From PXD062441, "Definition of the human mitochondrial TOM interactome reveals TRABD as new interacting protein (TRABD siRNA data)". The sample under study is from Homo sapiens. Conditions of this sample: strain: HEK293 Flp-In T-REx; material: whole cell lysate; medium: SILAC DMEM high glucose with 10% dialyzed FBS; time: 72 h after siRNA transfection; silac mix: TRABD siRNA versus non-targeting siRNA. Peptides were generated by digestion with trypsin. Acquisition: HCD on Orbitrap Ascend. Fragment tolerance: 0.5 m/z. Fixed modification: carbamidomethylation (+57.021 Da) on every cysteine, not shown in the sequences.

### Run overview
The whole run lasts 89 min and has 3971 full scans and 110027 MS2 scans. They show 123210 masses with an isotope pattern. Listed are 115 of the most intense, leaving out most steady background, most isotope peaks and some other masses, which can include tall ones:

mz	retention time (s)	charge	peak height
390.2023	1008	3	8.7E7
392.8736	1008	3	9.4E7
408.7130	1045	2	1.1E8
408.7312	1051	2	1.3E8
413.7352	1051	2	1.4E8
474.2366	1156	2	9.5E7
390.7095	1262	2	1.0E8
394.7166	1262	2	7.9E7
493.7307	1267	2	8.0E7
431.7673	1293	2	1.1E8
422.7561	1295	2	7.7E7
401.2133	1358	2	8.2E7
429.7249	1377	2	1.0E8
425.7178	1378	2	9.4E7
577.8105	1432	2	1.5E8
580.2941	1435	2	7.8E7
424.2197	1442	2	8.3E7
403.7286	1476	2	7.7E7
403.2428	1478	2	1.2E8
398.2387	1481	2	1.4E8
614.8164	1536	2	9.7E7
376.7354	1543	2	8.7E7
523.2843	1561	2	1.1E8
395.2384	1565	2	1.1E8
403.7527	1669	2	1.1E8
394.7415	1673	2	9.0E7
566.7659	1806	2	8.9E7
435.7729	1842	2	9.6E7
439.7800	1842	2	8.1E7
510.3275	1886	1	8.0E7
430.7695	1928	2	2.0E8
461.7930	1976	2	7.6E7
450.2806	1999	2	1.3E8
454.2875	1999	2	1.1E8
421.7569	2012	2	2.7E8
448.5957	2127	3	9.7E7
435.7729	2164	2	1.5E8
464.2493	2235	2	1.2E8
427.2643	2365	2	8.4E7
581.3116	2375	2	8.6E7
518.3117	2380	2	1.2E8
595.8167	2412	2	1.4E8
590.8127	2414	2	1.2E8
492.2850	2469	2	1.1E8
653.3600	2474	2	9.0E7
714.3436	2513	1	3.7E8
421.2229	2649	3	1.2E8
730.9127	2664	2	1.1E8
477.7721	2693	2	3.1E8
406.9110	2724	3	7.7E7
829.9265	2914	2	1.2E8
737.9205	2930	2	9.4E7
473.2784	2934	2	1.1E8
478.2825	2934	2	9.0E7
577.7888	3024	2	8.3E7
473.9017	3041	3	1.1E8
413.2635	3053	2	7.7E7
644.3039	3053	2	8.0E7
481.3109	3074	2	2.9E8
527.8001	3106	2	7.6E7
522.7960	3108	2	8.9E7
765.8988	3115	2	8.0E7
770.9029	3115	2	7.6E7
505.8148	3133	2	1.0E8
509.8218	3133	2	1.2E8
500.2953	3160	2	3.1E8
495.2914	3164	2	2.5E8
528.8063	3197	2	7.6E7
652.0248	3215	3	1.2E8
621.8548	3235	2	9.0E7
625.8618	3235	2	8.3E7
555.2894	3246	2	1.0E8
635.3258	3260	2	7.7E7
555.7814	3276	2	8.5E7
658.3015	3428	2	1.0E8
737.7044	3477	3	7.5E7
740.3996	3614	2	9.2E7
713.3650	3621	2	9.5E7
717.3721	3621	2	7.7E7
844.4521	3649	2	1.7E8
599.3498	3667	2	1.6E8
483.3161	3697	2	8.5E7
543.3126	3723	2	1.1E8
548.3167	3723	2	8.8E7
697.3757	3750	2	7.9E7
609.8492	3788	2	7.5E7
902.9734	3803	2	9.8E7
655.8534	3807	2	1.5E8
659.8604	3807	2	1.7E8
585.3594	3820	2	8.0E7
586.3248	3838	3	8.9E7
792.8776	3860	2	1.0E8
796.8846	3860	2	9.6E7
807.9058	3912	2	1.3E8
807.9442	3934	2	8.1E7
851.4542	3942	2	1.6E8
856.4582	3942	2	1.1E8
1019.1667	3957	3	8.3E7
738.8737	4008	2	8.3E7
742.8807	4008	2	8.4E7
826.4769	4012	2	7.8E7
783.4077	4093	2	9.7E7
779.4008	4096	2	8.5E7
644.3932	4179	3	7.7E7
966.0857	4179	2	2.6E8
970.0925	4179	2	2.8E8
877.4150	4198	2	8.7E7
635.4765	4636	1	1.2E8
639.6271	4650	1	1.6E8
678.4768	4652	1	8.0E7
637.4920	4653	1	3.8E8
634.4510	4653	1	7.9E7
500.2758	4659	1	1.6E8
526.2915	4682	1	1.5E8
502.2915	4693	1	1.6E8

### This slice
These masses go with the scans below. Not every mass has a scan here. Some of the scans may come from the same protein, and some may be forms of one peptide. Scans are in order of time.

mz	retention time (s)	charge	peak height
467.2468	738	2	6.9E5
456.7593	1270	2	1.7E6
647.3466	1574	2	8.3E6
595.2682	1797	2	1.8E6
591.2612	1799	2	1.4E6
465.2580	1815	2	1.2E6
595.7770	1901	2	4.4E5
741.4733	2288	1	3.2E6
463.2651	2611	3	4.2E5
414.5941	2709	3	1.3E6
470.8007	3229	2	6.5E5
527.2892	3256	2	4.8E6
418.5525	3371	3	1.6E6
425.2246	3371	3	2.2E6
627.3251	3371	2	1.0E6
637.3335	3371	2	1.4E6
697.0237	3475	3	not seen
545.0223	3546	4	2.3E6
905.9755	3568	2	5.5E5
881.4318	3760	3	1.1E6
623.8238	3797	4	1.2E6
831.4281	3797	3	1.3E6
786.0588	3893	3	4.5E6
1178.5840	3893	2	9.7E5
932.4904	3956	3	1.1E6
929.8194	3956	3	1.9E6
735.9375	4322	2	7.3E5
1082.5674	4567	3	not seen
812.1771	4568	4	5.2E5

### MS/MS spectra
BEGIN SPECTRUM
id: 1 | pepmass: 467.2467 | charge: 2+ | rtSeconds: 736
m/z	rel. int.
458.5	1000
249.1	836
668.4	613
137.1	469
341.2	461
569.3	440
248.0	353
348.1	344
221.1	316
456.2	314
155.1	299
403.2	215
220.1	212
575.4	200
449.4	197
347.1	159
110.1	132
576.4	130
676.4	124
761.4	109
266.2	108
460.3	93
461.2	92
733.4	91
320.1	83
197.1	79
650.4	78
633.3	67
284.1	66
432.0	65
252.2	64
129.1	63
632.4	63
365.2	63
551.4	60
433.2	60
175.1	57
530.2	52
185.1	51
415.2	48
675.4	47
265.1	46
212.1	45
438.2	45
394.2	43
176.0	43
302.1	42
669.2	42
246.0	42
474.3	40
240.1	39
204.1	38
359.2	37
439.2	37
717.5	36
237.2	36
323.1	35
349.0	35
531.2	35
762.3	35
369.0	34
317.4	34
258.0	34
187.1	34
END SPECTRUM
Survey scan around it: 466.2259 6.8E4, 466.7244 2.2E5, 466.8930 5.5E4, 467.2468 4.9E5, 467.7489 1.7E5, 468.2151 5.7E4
What each peak is: 458.5 (precursor-H2O++), 249.1 (b2-NH3), 668.4 (y6), 137.1 (y1-H2O), 341.2 (y3), 569.3 (y5), 248.0 (b2-H2O), 348.1 (b3-NH3), 456.2 (y4), 155.1 (y1), 403.2 (y7++), 575.4 (b5-H2O), 347.1 (b3-H2O), 110.1 (imm(H)), 761.4 (b7-H2O), 266.2 (b2), 460.3 (b4-H2O), 633.3 (b6-NH3), 632.4 (b6-H2O), 365.2 (b3), 551.4 (y5-H2O), 438.2 (y4-H2O), 669.2 (y6 13C)
Possible peptides:
- QHVIDGEK(+8.01) (0.99)

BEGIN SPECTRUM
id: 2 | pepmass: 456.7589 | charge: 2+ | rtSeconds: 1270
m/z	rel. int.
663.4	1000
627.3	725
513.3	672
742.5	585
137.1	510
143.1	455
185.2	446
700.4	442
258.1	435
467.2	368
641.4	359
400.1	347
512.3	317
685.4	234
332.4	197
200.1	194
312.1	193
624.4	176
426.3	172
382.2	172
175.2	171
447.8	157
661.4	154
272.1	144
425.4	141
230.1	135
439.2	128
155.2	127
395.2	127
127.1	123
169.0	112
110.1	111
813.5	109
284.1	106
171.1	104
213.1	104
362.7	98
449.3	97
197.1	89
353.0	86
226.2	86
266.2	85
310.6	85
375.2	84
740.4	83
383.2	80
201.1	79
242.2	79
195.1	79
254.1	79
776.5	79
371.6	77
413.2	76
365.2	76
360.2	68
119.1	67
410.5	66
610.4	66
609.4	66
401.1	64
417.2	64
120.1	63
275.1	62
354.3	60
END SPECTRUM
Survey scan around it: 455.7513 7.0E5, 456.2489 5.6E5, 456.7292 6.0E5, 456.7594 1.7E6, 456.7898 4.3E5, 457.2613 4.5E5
What each peak is: 513.3 (y4), 742.5 (y6), 143.1 (a2), 185.2 (y1), 641.4 (y5), 400.1 (y3 or b4), 624.4 (b6-NH3 or y5-NH3), 382.2 (b4-H2O or y3-H2O), 447.8 (precursor-H2O++), 272.1 (y2 or b3), 171.1 (b2), 371.6 (y6++)
Possible peptides:
- GLTQIQSR(+10.01) (0.99)

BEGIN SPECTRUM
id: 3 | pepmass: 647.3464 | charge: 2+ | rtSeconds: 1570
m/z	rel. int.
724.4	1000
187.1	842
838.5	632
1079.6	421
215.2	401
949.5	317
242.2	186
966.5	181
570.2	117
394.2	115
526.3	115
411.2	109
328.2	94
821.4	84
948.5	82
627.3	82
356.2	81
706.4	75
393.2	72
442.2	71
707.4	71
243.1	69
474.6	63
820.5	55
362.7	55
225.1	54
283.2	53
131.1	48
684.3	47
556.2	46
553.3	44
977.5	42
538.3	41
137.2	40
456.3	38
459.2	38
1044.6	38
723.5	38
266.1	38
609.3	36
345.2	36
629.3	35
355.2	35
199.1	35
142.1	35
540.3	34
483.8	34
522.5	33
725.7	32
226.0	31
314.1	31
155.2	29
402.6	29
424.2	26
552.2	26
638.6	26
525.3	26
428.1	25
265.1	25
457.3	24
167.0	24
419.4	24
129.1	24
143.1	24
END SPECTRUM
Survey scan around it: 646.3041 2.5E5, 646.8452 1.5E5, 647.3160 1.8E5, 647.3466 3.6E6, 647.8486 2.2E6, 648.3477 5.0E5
What each peak is: 724.4 (y6), 187.1 (a2), 838.5 (y7), 1079.6 (y9), 215.2 (b2), 949.5 (y8-NH3), 966.5 (y8), 570.2 (b5), 394.2 (y3-NH3), 526.3 (y4), 411.2 (y3), 328.2 (b3), 821.4 (y7-NH3), 948.5 (y8-H2O), 627.3 (y5), 706.4 (y6-H2O), 393.2 (y3-H2O), 820.5 (y7-H2O), 362.7 (y6++), 283.2 (y2), 553.3 (b5-NH3), 137.2 (y1-H2O), 456.3 (b4), 266.1 (y2-NH3), 609.3 (y5-H2O), 540.3 (y9++), 483.8 (y8++), 155.2 (y1), 552.2 (b5-H2O), 265.1 (y2-H2O)
Possible peptides:
- TIIQNPTDQQK(+8.01) (0.99)

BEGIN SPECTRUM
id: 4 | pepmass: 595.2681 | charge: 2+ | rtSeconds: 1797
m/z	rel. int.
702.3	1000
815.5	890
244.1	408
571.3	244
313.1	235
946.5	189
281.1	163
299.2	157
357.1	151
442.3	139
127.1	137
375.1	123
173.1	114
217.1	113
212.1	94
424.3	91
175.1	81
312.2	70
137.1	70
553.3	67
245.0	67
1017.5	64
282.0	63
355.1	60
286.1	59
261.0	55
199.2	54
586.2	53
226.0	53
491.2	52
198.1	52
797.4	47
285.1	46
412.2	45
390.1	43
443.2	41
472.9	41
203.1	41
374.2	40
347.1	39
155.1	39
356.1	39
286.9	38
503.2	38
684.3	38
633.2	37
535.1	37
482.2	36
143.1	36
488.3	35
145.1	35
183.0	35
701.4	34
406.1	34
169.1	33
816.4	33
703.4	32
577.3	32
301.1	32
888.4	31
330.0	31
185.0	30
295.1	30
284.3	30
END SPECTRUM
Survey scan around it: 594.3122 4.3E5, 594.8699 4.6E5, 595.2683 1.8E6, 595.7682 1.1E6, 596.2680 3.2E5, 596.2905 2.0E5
What each peak is: 702.3 (y6), 815.5 (y7), 244.1 (b3), 571.3 (y5), 313.1 (y3), 946.5 (y8), 357.1 (b4-H2O), 442.3 (y4), 375.1 (b4), 173.1 (b2), 212.1 (y2), 424.3 (y4-H2O), 137.1 (y1-H2O), 553.3 (y5-H2O), 1017.5 (y9), 286.1 (y5++), 226.0 (b3-H2O), 797.4 (y7-H2O), 443.2 (y4 13C), 347.1 (a4), 684.3 (y6-H2O), 488.3 (b5), 145.1 (a2), 816.4 (y7 13C), 703.4 (y6 13C)
Possible peptides:
- GDAMIMEETGK(+8.01) (0.99)

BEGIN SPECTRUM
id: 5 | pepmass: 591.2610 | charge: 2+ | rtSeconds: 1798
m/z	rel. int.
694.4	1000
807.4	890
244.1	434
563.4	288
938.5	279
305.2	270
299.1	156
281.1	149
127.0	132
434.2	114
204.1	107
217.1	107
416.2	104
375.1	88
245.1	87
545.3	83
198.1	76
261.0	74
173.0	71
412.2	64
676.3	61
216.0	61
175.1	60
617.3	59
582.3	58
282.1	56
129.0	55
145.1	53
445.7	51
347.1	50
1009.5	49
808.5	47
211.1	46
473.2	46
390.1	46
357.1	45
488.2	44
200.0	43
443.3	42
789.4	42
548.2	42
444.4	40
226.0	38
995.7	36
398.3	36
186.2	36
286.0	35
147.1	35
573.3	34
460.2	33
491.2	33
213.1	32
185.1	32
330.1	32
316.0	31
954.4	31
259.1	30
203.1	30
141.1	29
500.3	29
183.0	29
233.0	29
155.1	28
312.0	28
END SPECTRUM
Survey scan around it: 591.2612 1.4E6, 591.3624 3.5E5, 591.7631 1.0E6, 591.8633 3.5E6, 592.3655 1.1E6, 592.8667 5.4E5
Against scan 4, this peptide measures about 8.01 Da lighter. Recurring here: scan 4's b3, b4 and b5. Shifted by that mass: that scan's y2 to 204.1, y3 to 305.2, y4 to 434.2, y5 to 563.4, y6 to 694.4.
What each peak is: 694.4 (y6), 807.4 (y7), 244.1 (b3), 563.4 (y5), 938.5 (y8), 305.2 (y3), 434.2 (y4), 204.1 (y2), 416.2 (y4-H2O), 375.1 (b4), 545.3 (y5-H2O), 676.3 (y6-H2O), 145.1 (a2), 1009.5 (y9), 808.5 (y7 13C), 357.1 (b4-H2O), 488.2 (b5), 789.4 (y7-H2O), 226.0 (b3-H2O), 186.2 (y2-H2O), 147.1 (y1), 460.2 (a5), 155.1 (b2-H2O)
Possible peptides:
- GDAMIMEETGK (0.99)

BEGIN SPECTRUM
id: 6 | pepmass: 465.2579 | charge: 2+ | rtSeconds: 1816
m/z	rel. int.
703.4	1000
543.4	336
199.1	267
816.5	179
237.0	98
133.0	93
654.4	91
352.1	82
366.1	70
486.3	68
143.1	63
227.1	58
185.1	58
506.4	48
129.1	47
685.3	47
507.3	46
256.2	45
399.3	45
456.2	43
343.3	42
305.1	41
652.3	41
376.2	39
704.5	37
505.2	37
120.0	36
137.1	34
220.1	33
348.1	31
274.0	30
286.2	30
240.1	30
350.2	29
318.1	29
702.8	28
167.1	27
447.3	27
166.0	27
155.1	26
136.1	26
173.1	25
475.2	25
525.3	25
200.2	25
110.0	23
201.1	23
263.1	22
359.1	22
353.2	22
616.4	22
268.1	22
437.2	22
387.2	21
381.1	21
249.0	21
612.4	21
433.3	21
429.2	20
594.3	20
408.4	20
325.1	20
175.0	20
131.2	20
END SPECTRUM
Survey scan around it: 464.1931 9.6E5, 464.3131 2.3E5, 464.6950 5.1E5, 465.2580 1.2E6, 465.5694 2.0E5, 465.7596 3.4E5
What each peak is: 703.4 (y6), 543.4 (y5), 199.1 (a2), 816.5 (y7), 352.1 (y6++), 486.3 (y4), 227.1 (b2), 185.1 (y1), 685.3 (y6-H2O), 399.3 (y3), 704.5 (y6 13C), 286.2 (y2), 387.2 (b3)
Possible peptides:
- LLCGSLTR(+10.01) (0.99)

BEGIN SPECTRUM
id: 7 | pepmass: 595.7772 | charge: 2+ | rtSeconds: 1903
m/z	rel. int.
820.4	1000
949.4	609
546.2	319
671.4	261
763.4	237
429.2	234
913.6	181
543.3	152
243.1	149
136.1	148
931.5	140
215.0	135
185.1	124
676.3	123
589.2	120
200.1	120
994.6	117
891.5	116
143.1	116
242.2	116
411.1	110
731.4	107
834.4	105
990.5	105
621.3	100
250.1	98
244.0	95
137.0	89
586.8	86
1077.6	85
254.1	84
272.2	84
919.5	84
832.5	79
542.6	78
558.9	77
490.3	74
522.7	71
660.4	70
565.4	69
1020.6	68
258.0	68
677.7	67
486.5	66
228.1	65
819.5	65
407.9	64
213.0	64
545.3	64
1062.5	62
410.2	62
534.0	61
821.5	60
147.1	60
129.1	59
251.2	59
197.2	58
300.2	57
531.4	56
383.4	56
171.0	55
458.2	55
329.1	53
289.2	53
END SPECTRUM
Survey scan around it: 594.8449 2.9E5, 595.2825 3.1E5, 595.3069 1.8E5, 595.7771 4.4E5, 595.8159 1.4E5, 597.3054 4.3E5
What each peak is: 820.4 (y7), 949.4 (y8), 763.4 (y6), 429.2 (y3), 931.5 (y8-H2O), 185.1 (y1), 676.3 (y5), 589.2 (y4), 242.2 (b3), 586.8 (precursor-H2O++), 1062.5 (y9), 410.2 (b5-H2O), 821.5 (y7 13C), 129.1 (b2)
Possible peptides:
- GALEGSSCPFR(+10.01) (0.99)

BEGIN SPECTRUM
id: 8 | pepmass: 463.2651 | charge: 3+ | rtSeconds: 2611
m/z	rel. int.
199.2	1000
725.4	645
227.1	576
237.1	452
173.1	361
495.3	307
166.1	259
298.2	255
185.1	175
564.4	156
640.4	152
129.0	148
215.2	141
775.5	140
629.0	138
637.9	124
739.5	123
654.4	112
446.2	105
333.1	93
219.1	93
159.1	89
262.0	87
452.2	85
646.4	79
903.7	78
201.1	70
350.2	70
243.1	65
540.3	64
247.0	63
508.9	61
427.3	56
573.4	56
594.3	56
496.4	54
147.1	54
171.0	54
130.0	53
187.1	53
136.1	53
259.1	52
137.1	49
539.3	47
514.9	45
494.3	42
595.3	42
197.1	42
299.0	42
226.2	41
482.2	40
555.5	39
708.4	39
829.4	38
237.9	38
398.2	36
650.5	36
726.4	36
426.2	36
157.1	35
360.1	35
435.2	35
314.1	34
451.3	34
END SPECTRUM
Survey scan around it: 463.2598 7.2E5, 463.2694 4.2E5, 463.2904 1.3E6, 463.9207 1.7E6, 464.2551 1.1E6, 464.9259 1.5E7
What each peak is: 237.1 (b4++), 495.3 (y5), 185.1 (y1), 640.4 (b6-H2O), 129.0 (y2++), 219.1 (a2), 247.0 (b2), 594.3 (y6), 496.4 (y5 13C), 514.9 (y10++), 398.2 (y4), 360.1 (b3)
Possible peptides:
- DMLLANK(+8.01)VPAAAR(+10.01) (0.90)

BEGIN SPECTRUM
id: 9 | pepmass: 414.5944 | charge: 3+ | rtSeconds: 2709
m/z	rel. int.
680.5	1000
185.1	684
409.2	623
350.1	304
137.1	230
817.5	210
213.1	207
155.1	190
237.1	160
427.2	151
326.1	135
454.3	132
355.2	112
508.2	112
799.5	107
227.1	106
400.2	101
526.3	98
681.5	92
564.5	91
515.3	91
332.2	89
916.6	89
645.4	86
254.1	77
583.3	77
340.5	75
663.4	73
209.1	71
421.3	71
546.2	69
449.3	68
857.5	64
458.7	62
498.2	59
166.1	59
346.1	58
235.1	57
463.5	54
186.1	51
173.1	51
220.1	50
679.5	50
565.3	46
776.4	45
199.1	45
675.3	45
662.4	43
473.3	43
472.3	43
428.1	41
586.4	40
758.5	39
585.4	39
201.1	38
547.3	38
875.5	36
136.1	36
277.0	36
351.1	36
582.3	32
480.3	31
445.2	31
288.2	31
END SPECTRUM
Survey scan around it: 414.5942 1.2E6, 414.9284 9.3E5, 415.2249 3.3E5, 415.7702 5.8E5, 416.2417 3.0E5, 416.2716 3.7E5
What each peak is: 680.5 (y6), 185.1 (a2), 409.2 (y7++), 137.1 (y1-H2O), 817.5 (y7), 213.1 (b2), 155.1 (y1), 237.1 (y2-NH3), 326.1 (b3), 454.3 (y4), 355.2 (y3), 400.2 (y7-H2O++), 681.5 (y6 13C), 515.3 (y9++), 332.2 (y6-NH3++ or y6-H2O++), 916.6 (y8), 254.1 (y2), 583.3 (y5), 663.4 (y6-NH3), 458.7 (y8++)
Possible peptides:
- LVIVHPEVTVK(+8.01) (0.99)

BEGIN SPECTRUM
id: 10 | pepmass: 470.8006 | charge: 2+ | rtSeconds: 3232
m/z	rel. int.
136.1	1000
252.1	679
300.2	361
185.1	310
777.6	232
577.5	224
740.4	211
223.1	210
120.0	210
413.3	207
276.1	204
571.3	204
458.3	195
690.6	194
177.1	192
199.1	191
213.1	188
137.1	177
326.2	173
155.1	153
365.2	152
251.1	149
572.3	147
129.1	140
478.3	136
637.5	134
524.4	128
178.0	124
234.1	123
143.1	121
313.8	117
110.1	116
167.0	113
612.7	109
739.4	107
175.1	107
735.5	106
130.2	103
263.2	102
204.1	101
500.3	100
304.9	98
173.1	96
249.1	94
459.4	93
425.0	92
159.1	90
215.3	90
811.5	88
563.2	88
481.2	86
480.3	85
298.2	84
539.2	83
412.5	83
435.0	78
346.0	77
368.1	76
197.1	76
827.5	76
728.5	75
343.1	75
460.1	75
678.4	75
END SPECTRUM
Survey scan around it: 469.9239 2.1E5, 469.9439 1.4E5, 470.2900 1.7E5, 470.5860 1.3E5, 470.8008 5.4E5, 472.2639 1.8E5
What each peak is: 252.1 (y2), 777.6 (y7), 577.5 (y5), 223.1 (a2), 690.6 (y6), 155.1 (y1), 365.2 (y3), 251.1 (b2), 478.3 (y4), 234.1 (y2-H2O or b2-NH3)
Possible peptides:
- YSLVIIPK(+8.01) (0.90)
- YSLVLIPK(+8.01) (0.05)
The I/L forms fit the peaks equally well.

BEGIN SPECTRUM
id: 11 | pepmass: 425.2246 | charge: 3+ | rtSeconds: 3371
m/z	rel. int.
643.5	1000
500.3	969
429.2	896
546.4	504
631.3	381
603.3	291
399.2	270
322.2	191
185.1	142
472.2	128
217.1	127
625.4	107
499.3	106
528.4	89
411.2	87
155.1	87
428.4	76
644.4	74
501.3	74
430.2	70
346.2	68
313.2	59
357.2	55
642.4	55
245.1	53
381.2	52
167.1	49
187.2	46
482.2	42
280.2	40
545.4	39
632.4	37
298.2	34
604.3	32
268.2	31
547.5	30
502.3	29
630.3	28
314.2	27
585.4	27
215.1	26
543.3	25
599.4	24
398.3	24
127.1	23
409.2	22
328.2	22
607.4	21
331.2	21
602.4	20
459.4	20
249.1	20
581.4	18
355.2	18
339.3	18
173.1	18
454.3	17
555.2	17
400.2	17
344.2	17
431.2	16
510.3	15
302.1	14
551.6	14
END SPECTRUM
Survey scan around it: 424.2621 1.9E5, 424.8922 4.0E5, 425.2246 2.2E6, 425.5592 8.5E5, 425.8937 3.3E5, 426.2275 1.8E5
What each peak is: 643.5 (y5), 500.3 (b4), 429.2 (b3), 546.4 (y4), 631.3 (b5), 603.3 (a5), 399.2 (y3), 322.2 (y5++), 185.1 (y1), 625.4 (y5-H2O), 528.4 (y4-H2O), 411.2 (b3-H2O), 644.4 (y5 13C), 501.3 (b4 13C), 430.2 (b3 13C), 381.2 (y3-H2O), 632.4 (b5 13C), 298.2 (y2), 547.5 (y4 13C), 400.2 (y3 13C)
Possible peptides:
- R(+10.01)FDAMPFTLR(+10.01) (0.99)

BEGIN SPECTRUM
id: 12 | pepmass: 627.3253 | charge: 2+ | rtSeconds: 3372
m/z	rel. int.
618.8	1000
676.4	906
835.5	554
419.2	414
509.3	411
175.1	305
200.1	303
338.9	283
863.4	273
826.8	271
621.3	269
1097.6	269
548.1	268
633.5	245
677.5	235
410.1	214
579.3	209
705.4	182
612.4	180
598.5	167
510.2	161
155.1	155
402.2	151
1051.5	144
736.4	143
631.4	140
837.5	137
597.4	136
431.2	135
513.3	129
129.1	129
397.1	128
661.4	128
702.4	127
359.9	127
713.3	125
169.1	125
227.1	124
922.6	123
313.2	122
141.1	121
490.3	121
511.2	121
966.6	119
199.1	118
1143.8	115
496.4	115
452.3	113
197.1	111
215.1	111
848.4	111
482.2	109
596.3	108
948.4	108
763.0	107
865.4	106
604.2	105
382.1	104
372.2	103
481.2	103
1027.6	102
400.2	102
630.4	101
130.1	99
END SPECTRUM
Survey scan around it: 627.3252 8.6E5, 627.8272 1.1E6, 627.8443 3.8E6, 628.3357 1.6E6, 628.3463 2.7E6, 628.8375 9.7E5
What each peak is: 618.8 (precursor-H2O++), 835.5 (y7), 419.2 (b3), 175.1 (y1), 621.3 (b5), 1097.6 (y9), 633.5 (y5), 402.2 (b3-NH3), 129.1 (a1), 490.3 (b4), 966.6 (b8), 848.4 (b7-NH3), 948.4 (b8-H2O), 865.4 (b7), 604.2 (b5-NH3)
Possible peptides:
- RFDAMPFTLR (0.99)

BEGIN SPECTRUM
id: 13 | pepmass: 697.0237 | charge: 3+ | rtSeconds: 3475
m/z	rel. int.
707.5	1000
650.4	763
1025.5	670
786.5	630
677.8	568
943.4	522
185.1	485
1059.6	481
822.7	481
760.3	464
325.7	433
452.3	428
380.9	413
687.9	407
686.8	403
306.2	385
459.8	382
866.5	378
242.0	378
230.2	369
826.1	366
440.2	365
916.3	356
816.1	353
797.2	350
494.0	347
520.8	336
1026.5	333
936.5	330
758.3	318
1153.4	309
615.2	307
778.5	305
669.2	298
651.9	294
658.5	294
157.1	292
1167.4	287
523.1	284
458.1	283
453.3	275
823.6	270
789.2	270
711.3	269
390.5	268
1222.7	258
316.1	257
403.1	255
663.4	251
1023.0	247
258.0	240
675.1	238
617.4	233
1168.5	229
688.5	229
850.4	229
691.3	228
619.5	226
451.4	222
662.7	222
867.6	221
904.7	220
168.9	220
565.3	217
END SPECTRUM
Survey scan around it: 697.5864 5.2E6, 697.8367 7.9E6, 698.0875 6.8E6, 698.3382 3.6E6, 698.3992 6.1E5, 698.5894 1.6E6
What each peak is: 707.5 (y7), 650.4 (y6), 943.4 (b8), 185.1 (y1), 325.7 (y6++), 440.2 (y4), 520.8 (b9++), 936.5 (y10), 1153.4 (b10), 778.5 (y8), 711.3 (b14-H2O++), 691.3 (precursor-H2O+++)
Possible peptides:
- ISMSHEEEPLGTAGPLALAR(+10.01) (0.90)

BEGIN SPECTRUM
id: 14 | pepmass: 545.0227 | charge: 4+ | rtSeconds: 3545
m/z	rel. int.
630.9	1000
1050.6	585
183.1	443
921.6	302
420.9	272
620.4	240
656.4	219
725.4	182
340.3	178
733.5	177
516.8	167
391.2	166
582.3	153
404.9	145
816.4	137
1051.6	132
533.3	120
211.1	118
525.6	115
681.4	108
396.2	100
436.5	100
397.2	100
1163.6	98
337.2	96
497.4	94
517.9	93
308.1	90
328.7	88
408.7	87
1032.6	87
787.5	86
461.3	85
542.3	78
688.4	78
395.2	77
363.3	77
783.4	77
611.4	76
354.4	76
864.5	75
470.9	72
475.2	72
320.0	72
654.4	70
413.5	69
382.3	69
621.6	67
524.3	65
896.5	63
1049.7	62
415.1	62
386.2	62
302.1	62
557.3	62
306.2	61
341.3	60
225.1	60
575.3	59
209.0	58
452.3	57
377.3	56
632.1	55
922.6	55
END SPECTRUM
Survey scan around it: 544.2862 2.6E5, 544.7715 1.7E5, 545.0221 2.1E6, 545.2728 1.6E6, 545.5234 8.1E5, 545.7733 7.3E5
What each peak is: 630.9 (y11++), 1050.6 (y9), 921.6 (y8), 620.4 (y5), 656.4 (b6), 733.5 (y6), 516.8 (y9-H2O++), 582.3 (y10++), 816.4 (b7), 1051.6 (y9 13C), 533.3 (y4), 525.6 (y9++), 681.4 (y12++), 396.2 (y3), 1163.6 (y10), 308.1 (b3), 328.7 (b6++), 408.7 (b7++), 1032.6 (y9-H2O), 461.3 (y8++), 542.3 (b5), 395.2 (b4), 864.5 (y7), 621.6 (y5 13C), 524.3 (b5-H2O), 377.3 (b4-H2O), 922.6 (y8 13C)
Possible peptides:
- VAHSFNCTPIEGMLSHQLK(+8.01) (0.99)

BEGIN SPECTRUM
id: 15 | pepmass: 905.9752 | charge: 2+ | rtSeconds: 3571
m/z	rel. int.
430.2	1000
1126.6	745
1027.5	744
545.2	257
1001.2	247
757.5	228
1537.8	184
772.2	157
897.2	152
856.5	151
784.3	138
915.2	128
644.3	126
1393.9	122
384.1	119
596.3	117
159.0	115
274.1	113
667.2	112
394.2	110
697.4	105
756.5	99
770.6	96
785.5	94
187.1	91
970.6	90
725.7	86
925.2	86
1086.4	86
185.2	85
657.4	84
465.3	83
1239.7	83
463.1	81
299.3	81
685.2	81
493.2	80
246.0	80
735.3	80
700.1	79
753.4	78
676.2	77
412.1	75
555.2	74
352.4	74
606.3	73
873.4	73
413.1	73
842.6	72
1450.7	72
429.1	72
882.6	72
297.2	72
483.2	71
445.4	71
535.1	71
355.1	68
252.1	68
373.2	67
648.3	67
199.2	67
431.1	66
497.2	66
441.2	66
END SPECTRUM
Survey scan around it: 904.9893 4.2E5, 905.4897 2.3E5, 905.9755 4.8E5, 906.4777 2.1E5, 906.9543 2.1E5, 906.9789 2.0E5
What each peak is: 430.2 (y4), 1126.6 (y11), 1027.5 (y10), 545.2 (y5), 757.5 (y7), 1537.8 (y16), 897.2 (precursor-H2O++), 856.5 (y8), 784.3 (b8), 644.3 (y6), 1393.9 (y14), 274.1 (b2), 667.2 (b7-H2O), 697.4 (y14++), 756.5 (a8), 970.6 (y9), 725.7 (y15++), 1239.7 (y12), 412.1 (y4-H2O), 431.1 (y4 13C), 497.2 (b5-H2O)
Possible peptides:
- LCSGPGIVGNVLVDPSAR (0.99)

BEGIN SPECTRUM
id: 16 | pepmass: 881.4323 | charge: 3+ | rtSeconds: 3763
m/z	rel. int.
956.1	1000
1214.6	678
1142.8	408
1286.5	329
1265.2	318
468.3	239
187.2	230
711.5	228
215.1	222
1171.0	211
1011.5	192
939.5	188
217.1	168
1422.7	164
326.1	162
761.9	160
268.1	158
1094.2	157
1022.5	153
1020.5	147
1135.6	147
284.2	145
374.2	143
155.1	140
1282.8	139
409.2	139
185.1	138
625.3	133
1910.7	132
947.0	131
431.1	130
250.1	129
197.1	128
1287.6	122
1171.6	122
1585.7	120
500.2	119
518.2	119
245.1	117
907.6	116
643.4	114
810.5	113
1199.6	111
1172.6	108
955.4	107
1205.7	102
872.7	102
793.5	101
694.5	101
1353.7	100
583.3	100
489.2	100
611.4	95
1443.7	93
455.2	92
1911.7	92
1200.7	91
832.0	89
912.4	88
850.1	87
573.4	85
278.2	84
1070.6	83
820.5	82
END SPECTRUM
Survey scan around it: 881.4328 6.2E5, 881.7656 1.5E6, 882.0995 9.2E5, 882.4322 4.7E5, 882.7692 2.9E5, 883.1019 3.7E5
What each peak is: 956.1 (y16++), 1214.6 (y21++), 1142.8 (y19++), 1286.5 (y11), 1265.2 (y22++), 468.3 (y4), 187.2 (a2), 215.1 (b2), 1171.0 (y20++), 1011.5 (y17-H2O++), 939.5 (y8), 1422.7 (y12), 268.1 (y2), 1094.2 (y18++), 1020.5 (y17++), 284.2 (b3-H2O), 155.1 (y1), 947.0 (y16-H2O++), 250.1 (y2-H2O), 197.1 (b2-H2O), 1287.6 (y11 13C), 1585.7 (y13), 907.6 (y15++), 810.5 (y7), 1199.6 (y10), 1205.7 (y21-H2O++), 793.5 (y13++), 583.3 (y5), 1443.7 (b13), 1200.7 (y10 13C), 850.1 (y14++), 1070.6 (y9)
Possible peptides:
- ITSGPFEPDLYK(+8.01)SEMEVQDAELK(+8.01) (0.99)

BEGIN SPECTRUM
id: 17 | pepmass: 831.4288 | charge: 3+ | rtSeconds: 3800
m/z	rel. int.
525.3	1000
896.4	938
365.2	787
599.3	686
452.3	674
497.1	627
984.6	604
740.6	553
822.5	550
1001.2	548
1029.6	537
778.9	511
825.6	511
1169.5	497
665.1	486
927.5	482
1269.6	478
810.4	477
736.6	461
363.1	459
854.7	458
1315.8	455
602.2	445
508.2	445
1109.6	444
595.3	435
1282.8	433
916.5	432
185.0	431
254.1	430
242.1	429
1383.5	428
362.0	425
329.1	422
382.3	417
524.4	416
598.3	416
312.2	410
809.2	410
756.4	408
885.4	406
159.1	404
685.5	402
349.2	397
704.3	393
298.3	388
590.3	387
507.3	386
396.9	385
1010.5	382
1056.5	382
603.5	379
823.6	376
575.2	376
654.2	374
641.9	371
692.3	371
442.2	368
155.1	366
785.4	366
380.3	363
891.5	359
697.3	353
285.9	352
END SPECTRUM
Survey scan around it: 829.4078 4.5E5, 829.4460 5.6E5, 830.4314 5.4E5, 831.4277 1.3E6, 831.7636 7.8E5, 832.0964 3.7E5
What each peak is: 525.3 (b5), 896.4 (y7), 365.2 (y3), 599.3 (y5), 452.3 (y4), 984.6 (y17++), 825.6 (precursor-H2O+++), 1169.5 (b21++), 1269.6 (y10), 810.4 (b8), 1109.6 (b11), 1383.5 (y11), 885.4 (y15++), 1010.5 (b10), 692.3 (y11++), 155.1 (y1), 785.4 (y13++)
Possible peptides:
- K(+8.01)GIAFPTSISVNNCVCHFSPLK(+8.01) (0.99)

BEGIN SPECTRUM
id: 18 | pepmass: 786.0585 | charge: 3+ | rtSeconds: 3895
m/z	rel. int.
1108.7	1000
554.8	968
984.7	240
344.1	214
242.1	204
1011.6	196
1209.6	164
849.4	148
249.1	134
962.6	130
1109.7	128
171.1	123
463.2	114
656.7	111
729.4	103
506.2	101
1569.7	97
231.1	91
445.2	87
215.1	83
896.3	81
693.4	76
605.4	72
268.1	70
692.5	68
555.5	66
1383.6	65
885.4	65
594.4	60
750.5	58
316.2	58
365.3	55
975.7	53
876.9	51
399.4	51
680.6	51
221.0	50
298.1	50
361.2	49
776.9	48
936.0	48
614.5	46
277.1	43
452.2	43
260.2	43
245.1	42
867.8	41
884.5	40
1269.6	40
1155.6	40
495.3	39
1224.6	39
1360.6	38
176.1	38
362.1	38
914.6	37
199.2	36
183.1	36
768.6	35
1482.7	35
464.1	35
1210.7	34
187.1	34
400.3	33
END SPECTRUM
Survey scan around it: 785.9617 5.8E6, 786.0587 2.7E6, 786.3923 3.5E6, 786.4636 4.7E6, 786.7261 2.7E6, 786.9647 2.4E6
Compared with scan 17, the neutral mass is about 136.11 Da lighter. The peaks in common include that scan's y3, y4, y7, y10, y11, y11++, y15++ and y17++.
What each peak is: 984.7 (y17++), 242.1 (b3), 171.1 (b2), 656.7 (y17+++), 729.4 (y19+++), 1569.7 (y13), 896.3 (y7), 268.1 (y2), 692.5 (y11++), 1383.6 (y11), 885.4 (y15++), 365.3 (y3), 936.0 (y16++), 452.2 (y4), 1269.6 (y10), 183.1 (y3++), 1482.7 (y12)
Possible peptides:
- GIAFPTSISVNNCVCHFSPLK(+8.01) (0.99)

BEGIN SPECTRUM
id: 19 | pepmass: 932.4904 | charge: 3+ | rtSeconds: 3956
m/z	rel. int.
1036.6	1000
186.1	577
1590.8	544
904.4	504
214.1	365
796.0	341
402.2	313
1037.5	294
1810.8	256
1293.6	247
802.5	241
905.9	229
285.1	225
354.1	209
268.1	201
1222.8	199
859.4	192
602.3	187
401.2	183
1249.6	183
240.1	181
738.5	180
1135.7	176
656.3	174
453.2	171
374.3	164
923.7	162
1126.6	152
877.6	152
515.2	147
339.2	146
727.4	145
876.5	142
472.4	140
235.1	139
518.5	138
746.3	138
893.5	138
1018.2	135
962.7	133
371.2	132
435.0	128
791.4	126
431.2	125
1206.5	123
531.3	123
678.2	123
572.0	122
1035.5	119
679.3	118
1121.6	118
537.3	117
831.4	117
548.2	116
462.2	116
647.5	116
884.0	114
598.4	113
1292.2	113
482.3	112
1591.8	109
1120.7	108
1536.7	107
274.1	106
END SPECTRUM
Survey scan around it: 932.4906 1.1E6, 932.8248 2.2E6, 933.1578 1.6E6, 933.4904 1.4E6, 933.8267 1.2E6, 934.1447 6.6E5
What each peak is: 1036.6 (y9), 186.1 (a2), 1590.8 (y15), 214.1 (b2), 796.0 (y15++), 402.2 (y7++), 1037.5 (y9 13C), 1810.8 (y17), 1293.6 (y12), 802.5 (y7), 905.9 (y17++), 285.1 (b3), 354.1 (b4-H2O), 268.1 (b3-NH3), 602.3 (y5), 738.5 (y14-H2O++), 1135.7 (y10), 453.2 (b5-H2O), 877.6 (y16++), 727.4 (b7-NH3), 962.7 (y18++), 531.3 (y15+++), 831.4 (b16++), 647.5 (y12++), 1292.2 (y24++), 1591.8 (y15 13C)
Possible peptides:
- NVASVCLQIGYPTVASVPHSIINGYK(+8.01) (0.90)

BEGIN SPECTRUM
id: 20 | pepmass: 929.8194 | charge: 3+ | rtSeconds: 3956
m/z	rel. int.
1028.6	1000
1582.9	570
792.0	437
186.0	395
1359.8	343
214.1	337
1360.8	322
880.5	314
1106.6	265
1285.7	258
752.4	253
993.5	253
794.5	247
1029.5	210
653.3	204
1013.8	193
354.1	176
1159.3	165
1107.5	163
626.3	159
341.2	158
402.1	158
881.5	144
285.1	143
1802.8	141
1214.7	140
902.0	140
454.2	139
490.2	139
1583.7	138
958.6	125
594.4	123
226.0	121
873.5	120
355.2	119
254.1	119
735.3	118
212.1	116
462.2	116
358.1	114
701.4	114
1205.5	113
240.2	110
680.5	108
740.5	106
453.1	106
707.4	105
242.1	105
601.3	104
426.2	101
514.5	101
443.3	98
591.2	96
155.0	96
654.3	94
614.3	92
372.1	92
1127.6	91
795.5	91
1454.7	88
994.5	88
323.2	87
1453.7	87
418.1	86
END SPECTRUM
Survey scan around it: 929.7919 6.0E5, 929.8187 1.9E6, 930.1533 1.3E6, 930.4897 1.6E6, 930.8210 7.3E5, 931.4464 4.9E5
Relative to scan 19, this peptide measures about 8.01 Da lighter. Recurring here: scan 19's b2 and b3. Moved by the same mass: scan 19's y5 to 594.4, y7 to 794.5, y9 to 1028.6, y10 to 1127.6, y12 to 1285.7.
What each peak is: 1028.6 (y9), 1582.9 (y15), 792.0 (y15++), 186.0 (a2), 214.1 (b2), 880.5 (b17++), 1285.7 (y12), 794.5 (y7), 1029.5 (y9 13C), 354.1 (b4-H2O or y6++), 1159.3 (y21++), 285.1 (b3), 1802.8 (y17), 1214.7 (y11), 902.0 (y17++), 454.2 (b5-NH3), 1583.7 (y15 13C), 958.6 (y18++), 594.4 (y5), 873.5 (y16++), 1205.5 (b11), 453.1 (b5-H2O), 707.4 (y6), 614.3 (b6-NH3), 372.1 (b4), 1127.6 (y10), 795.5 (y7 13C)
Possible peptides:
- NVASVCLQIGYPTVASVPHSIINGYK (0.99)

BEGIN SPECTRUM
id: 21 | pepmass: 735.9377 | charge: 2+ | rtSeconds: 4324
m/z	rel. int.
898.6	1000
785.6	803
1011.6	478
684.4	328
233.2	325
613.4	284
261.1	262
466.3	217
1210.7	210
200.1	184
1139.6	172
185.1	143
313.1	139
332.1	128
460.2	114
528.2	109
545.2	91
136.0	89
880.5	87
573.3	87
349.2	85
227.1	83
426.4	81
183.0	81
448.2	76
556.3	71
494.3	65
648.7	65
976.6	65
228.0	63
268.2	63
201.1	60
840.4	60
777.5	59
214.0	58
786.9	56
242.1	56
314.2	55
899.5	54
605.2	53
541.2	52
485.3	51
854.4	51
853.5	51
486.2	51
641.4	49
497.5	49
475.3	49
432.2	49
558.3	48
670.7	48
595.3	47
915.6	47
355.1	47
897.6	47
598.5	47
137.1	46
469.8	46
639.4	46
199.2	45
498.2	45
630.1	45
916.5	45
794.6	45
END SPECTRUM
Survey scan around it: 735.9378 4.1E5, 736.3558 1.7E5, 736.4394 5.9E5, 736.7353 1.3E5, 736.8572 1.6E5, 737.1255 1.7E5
What each peak is: 898.6 (y8), 785.6 (y7), 1011.6 (y9), 684.4 (y6), 233.2 (a2), 613.4 (y5), 261.1 (b2), 466.3 (y4), 1210.7 (y11), 1139.6 (y10), 185.1 (y1), 332.1 (b3), 460.2 (b4), 545.2 (a5), 880.5 (y8-H2O), 573.3 (b5), 448.2 (y4-H2O), 556.3 (b5-NH3), 840.4 (b8-H2O), 899.5 (y8 13C), 432.2 (a4), 595.3 (y5-H2O)
Possible peptides:
- FLAQILTAFPALR(+10.01) (0.99)

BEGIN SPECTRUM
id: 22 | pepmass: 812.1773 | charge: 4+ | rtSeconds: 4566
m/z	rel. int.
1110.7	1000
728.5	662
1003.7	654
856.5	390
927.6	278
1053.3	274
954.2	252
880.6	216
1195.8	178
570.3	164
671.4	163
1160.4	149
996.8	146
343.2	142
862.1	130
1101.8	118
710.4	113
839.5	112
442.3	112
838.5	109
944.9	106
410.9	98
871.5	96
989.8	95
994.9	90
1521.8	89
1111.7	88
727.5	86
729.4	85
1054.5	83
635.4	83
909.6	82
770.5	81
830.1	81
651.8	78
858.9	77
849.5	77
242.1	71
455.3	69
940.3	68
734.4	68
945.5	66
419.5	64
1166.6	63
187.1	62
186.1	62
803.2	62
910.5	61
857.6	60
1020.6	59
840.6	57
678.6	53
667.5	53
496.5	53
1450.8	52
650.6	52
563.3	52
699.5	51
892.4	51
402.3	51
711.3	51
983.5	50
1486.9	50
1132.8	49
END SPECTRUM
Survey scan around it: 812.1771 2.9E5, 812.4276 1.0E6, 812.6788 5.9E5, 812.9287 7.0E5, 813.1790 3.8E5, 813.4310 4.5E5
What each peak is: 1110.7 (b21++), 728.5 (y7), 1003.7 (b19++), 856.5 (y8), 927.6 (y9), 1053.3 (b20++), 954.2 (b18++), 880.6 (b17++), 1195.8 (b23++), 570.3 (y5), 671.4 (y6), 1160.4 (b22++), 343.2 (y3), 1101.8 (b21-H2O++), 710.4 (y7-H2O), 442.3 (y4), 838.5 (y8-H2O or y24+++), 871.5 (b17-H2O++ or y25+++), 1521.8 (b15), 729.4 (y7 13C), 635.4 (b6), 909.6 (y9-H2O), 830.1 (b16++), 849.5 (b8), 242.1 (y2), 734.4 (b7), 1166.6 (b11), 857.6 (y8 13C), 1450.8 (b14), 1486.9 (y14)
Possible peptides:
- IDLGVHVDGFIANVAHTFVVDVAQGTQVTGR(+10.01) (0.99)

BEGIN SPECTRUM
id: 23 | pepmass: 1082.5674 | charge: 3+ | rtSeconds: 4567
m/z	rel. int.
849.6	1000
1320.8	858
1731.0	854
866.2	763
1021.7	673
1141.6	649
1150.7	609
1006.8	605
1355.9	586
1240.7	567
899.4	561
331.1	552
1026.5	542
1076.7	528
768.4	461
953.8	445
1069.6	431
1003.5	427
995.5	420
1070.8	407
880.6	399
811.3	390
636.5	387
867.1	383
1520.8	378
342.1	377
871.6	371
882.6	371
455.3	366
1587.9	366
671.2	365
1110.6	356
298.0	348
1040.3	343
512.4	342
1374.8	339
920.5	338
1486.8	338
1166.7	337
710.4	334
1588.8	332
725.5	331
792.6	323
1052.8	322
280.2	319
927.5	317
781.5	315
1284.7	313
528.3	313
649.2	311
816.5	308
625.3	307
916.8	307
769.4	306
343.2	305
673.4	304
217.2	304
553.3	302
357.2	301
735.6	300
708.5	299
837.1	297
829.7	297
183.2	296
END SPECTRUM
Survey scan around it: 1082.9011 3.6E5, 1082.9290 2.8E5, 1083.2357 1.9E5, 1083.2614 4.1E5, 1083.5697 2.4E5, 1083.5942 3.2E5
Same neutral mass as scan 22, at another charge and at about the same time. Shared peaks include that scan's b11, b16++, b17++, b19++, b21++, y6, y9 and y14.
What each peak is: 849.6 (b8), 1141.6 (y11), 1006.8 (y29+++), 1240.7 (y12), 1026.5 (y10), 1076.7 (precursor-H2O+++), 1003.5 (b19++), 880.6 (b17++), 342.1 (b3), 1587.9 (y15), 671.2 (y6), 1110.6 (b21++), 1374.8 (y26++), 1486.8 (y14), 1166.7 (b11), 1588.8 (y15 13C), 927.5 (y9), 829.7 (b16++)
Possible peptides:
- IDLGVHVDGFIANVAHTFVVDVAQGTQVTGR(+10.01) (0.90)

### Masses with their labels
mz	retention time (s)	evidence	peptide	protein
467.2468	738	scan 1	QHVIDGEK(+8.01)	PA2G4
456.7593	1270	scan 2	GLTQIQSR(+10.01)	GEMIN4
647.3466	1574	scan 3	TIIQNPTDQQK(+8.01)	PA2G4
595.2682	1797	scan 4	GDAMIMEETGK(+8.01)	PA2G4
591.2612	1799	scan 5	GDAMIMEETGK	PA2G4
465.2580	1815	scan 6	LLCGSLTR(+10.01)	GEMIN4
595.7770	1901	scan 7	GALEGSSCPFR(+10.01)	HMOX2
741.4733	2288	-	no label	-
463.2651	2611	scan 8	DMLLANK(+8.01)VPAAAR(+10.01)	RPLP0 (or a close relative)
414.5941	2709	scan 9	LVIVHPEVTVK(+8.01)	GEMIN4
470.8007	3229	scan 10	YSLVIIPK(+8.01)	SCD5 (or a close relative)
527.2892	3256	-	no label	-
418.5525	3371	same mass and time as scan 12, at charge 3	RFDAMPFTLR	PA2G4
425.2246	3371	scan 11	R(+10.01)FDAMPFTLR(+10.01)	PA2G4
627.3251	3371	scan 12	RFDAMPFTLR	PA2G4
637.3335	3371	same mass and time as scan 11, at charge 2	R(+10.01)FDAMPFTLR(+10.01)	PA2G4
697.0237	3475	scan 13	ISMSHEEEPLGTAGPLALAR(+10.01)	GMPPB
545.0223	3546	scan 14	VAHSFNCTPIEGMLSHQLK(+8.01)	PA2G4
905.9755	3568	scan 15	LCSGPGIVGNVLVDPSAR	GMPPB
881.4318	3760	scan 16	ITSGPFEPDLYK(+8.01)SEMEVQDAELK(+8.01)	PA2G4
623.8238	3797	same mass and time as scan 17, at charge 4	K(+8.01)GIAFPTSISVNNCVCHFSPLK(+8.01)	PA2G4
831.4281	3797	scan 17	K(+8.01)GIAFPTSISVNNCVCHFSPLK(+8.01)	PA2G4
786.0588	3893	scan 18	GIAFPTSISVNNCVCHFSPLK(+8.01)	PA2G4
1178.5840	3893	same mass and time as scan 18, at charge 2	GIAFPTSISVNNCVCHFSPLK(+8.01)	PA2G4
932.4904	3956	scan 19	NVASVCLQIGYPTVASVPHSIINGYK(+8.01)	RPLP0
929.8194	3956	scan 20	NVASVCLQIGYPTVASVPHSIINGYK	RPLP0
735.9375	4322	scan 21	FLAQILTAFPALR(+10.01)	GEMIN4
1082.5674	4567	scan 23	IDLGVHVDGFIANVAHTFVVDVAQGTQVTGR(+10.01)	PA2G4
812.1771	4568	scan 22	IDLGVHVDGFIANVAHTFVVDVAQGTQVTGR(+10.01)	PA2G4

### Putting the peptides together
- Scans 1, 3, 4, 5, 11, 12, 14, 16, 17, 18, 22 and 23: 9 peptides of Proliferation-associated protein 2G4 (PA2G4, Q9UQ80). These scans cover residues 52-62, 72-93, 108-138, 173-210, 272-281 and 333-355 of its 394 residues.
- Scans 2, 6, 9 and 21: 4 peptides of Gem-associated protein 4 (GEMIN4, P57678). These scans cover residues 222-229, 552-562, 577-589 and 942-949 of its 1058 residues.
- Scans 8, 19 and 20: 2 peptides of Large ribosomal subunit protein uL10 (RPLP0, P05388). These scans cover residues 100-112 and 221-246 of its 317 residues. 1 of the peptides could also come from a close relative.
- Scans 13 and 15: 2 peptides of Mannose-1-phosphate guanylyltransferase catalytic subunit beta (GMPPB, Q9Y5P6). These scans cover residues 75-94 and 244-261 of its 360 residues.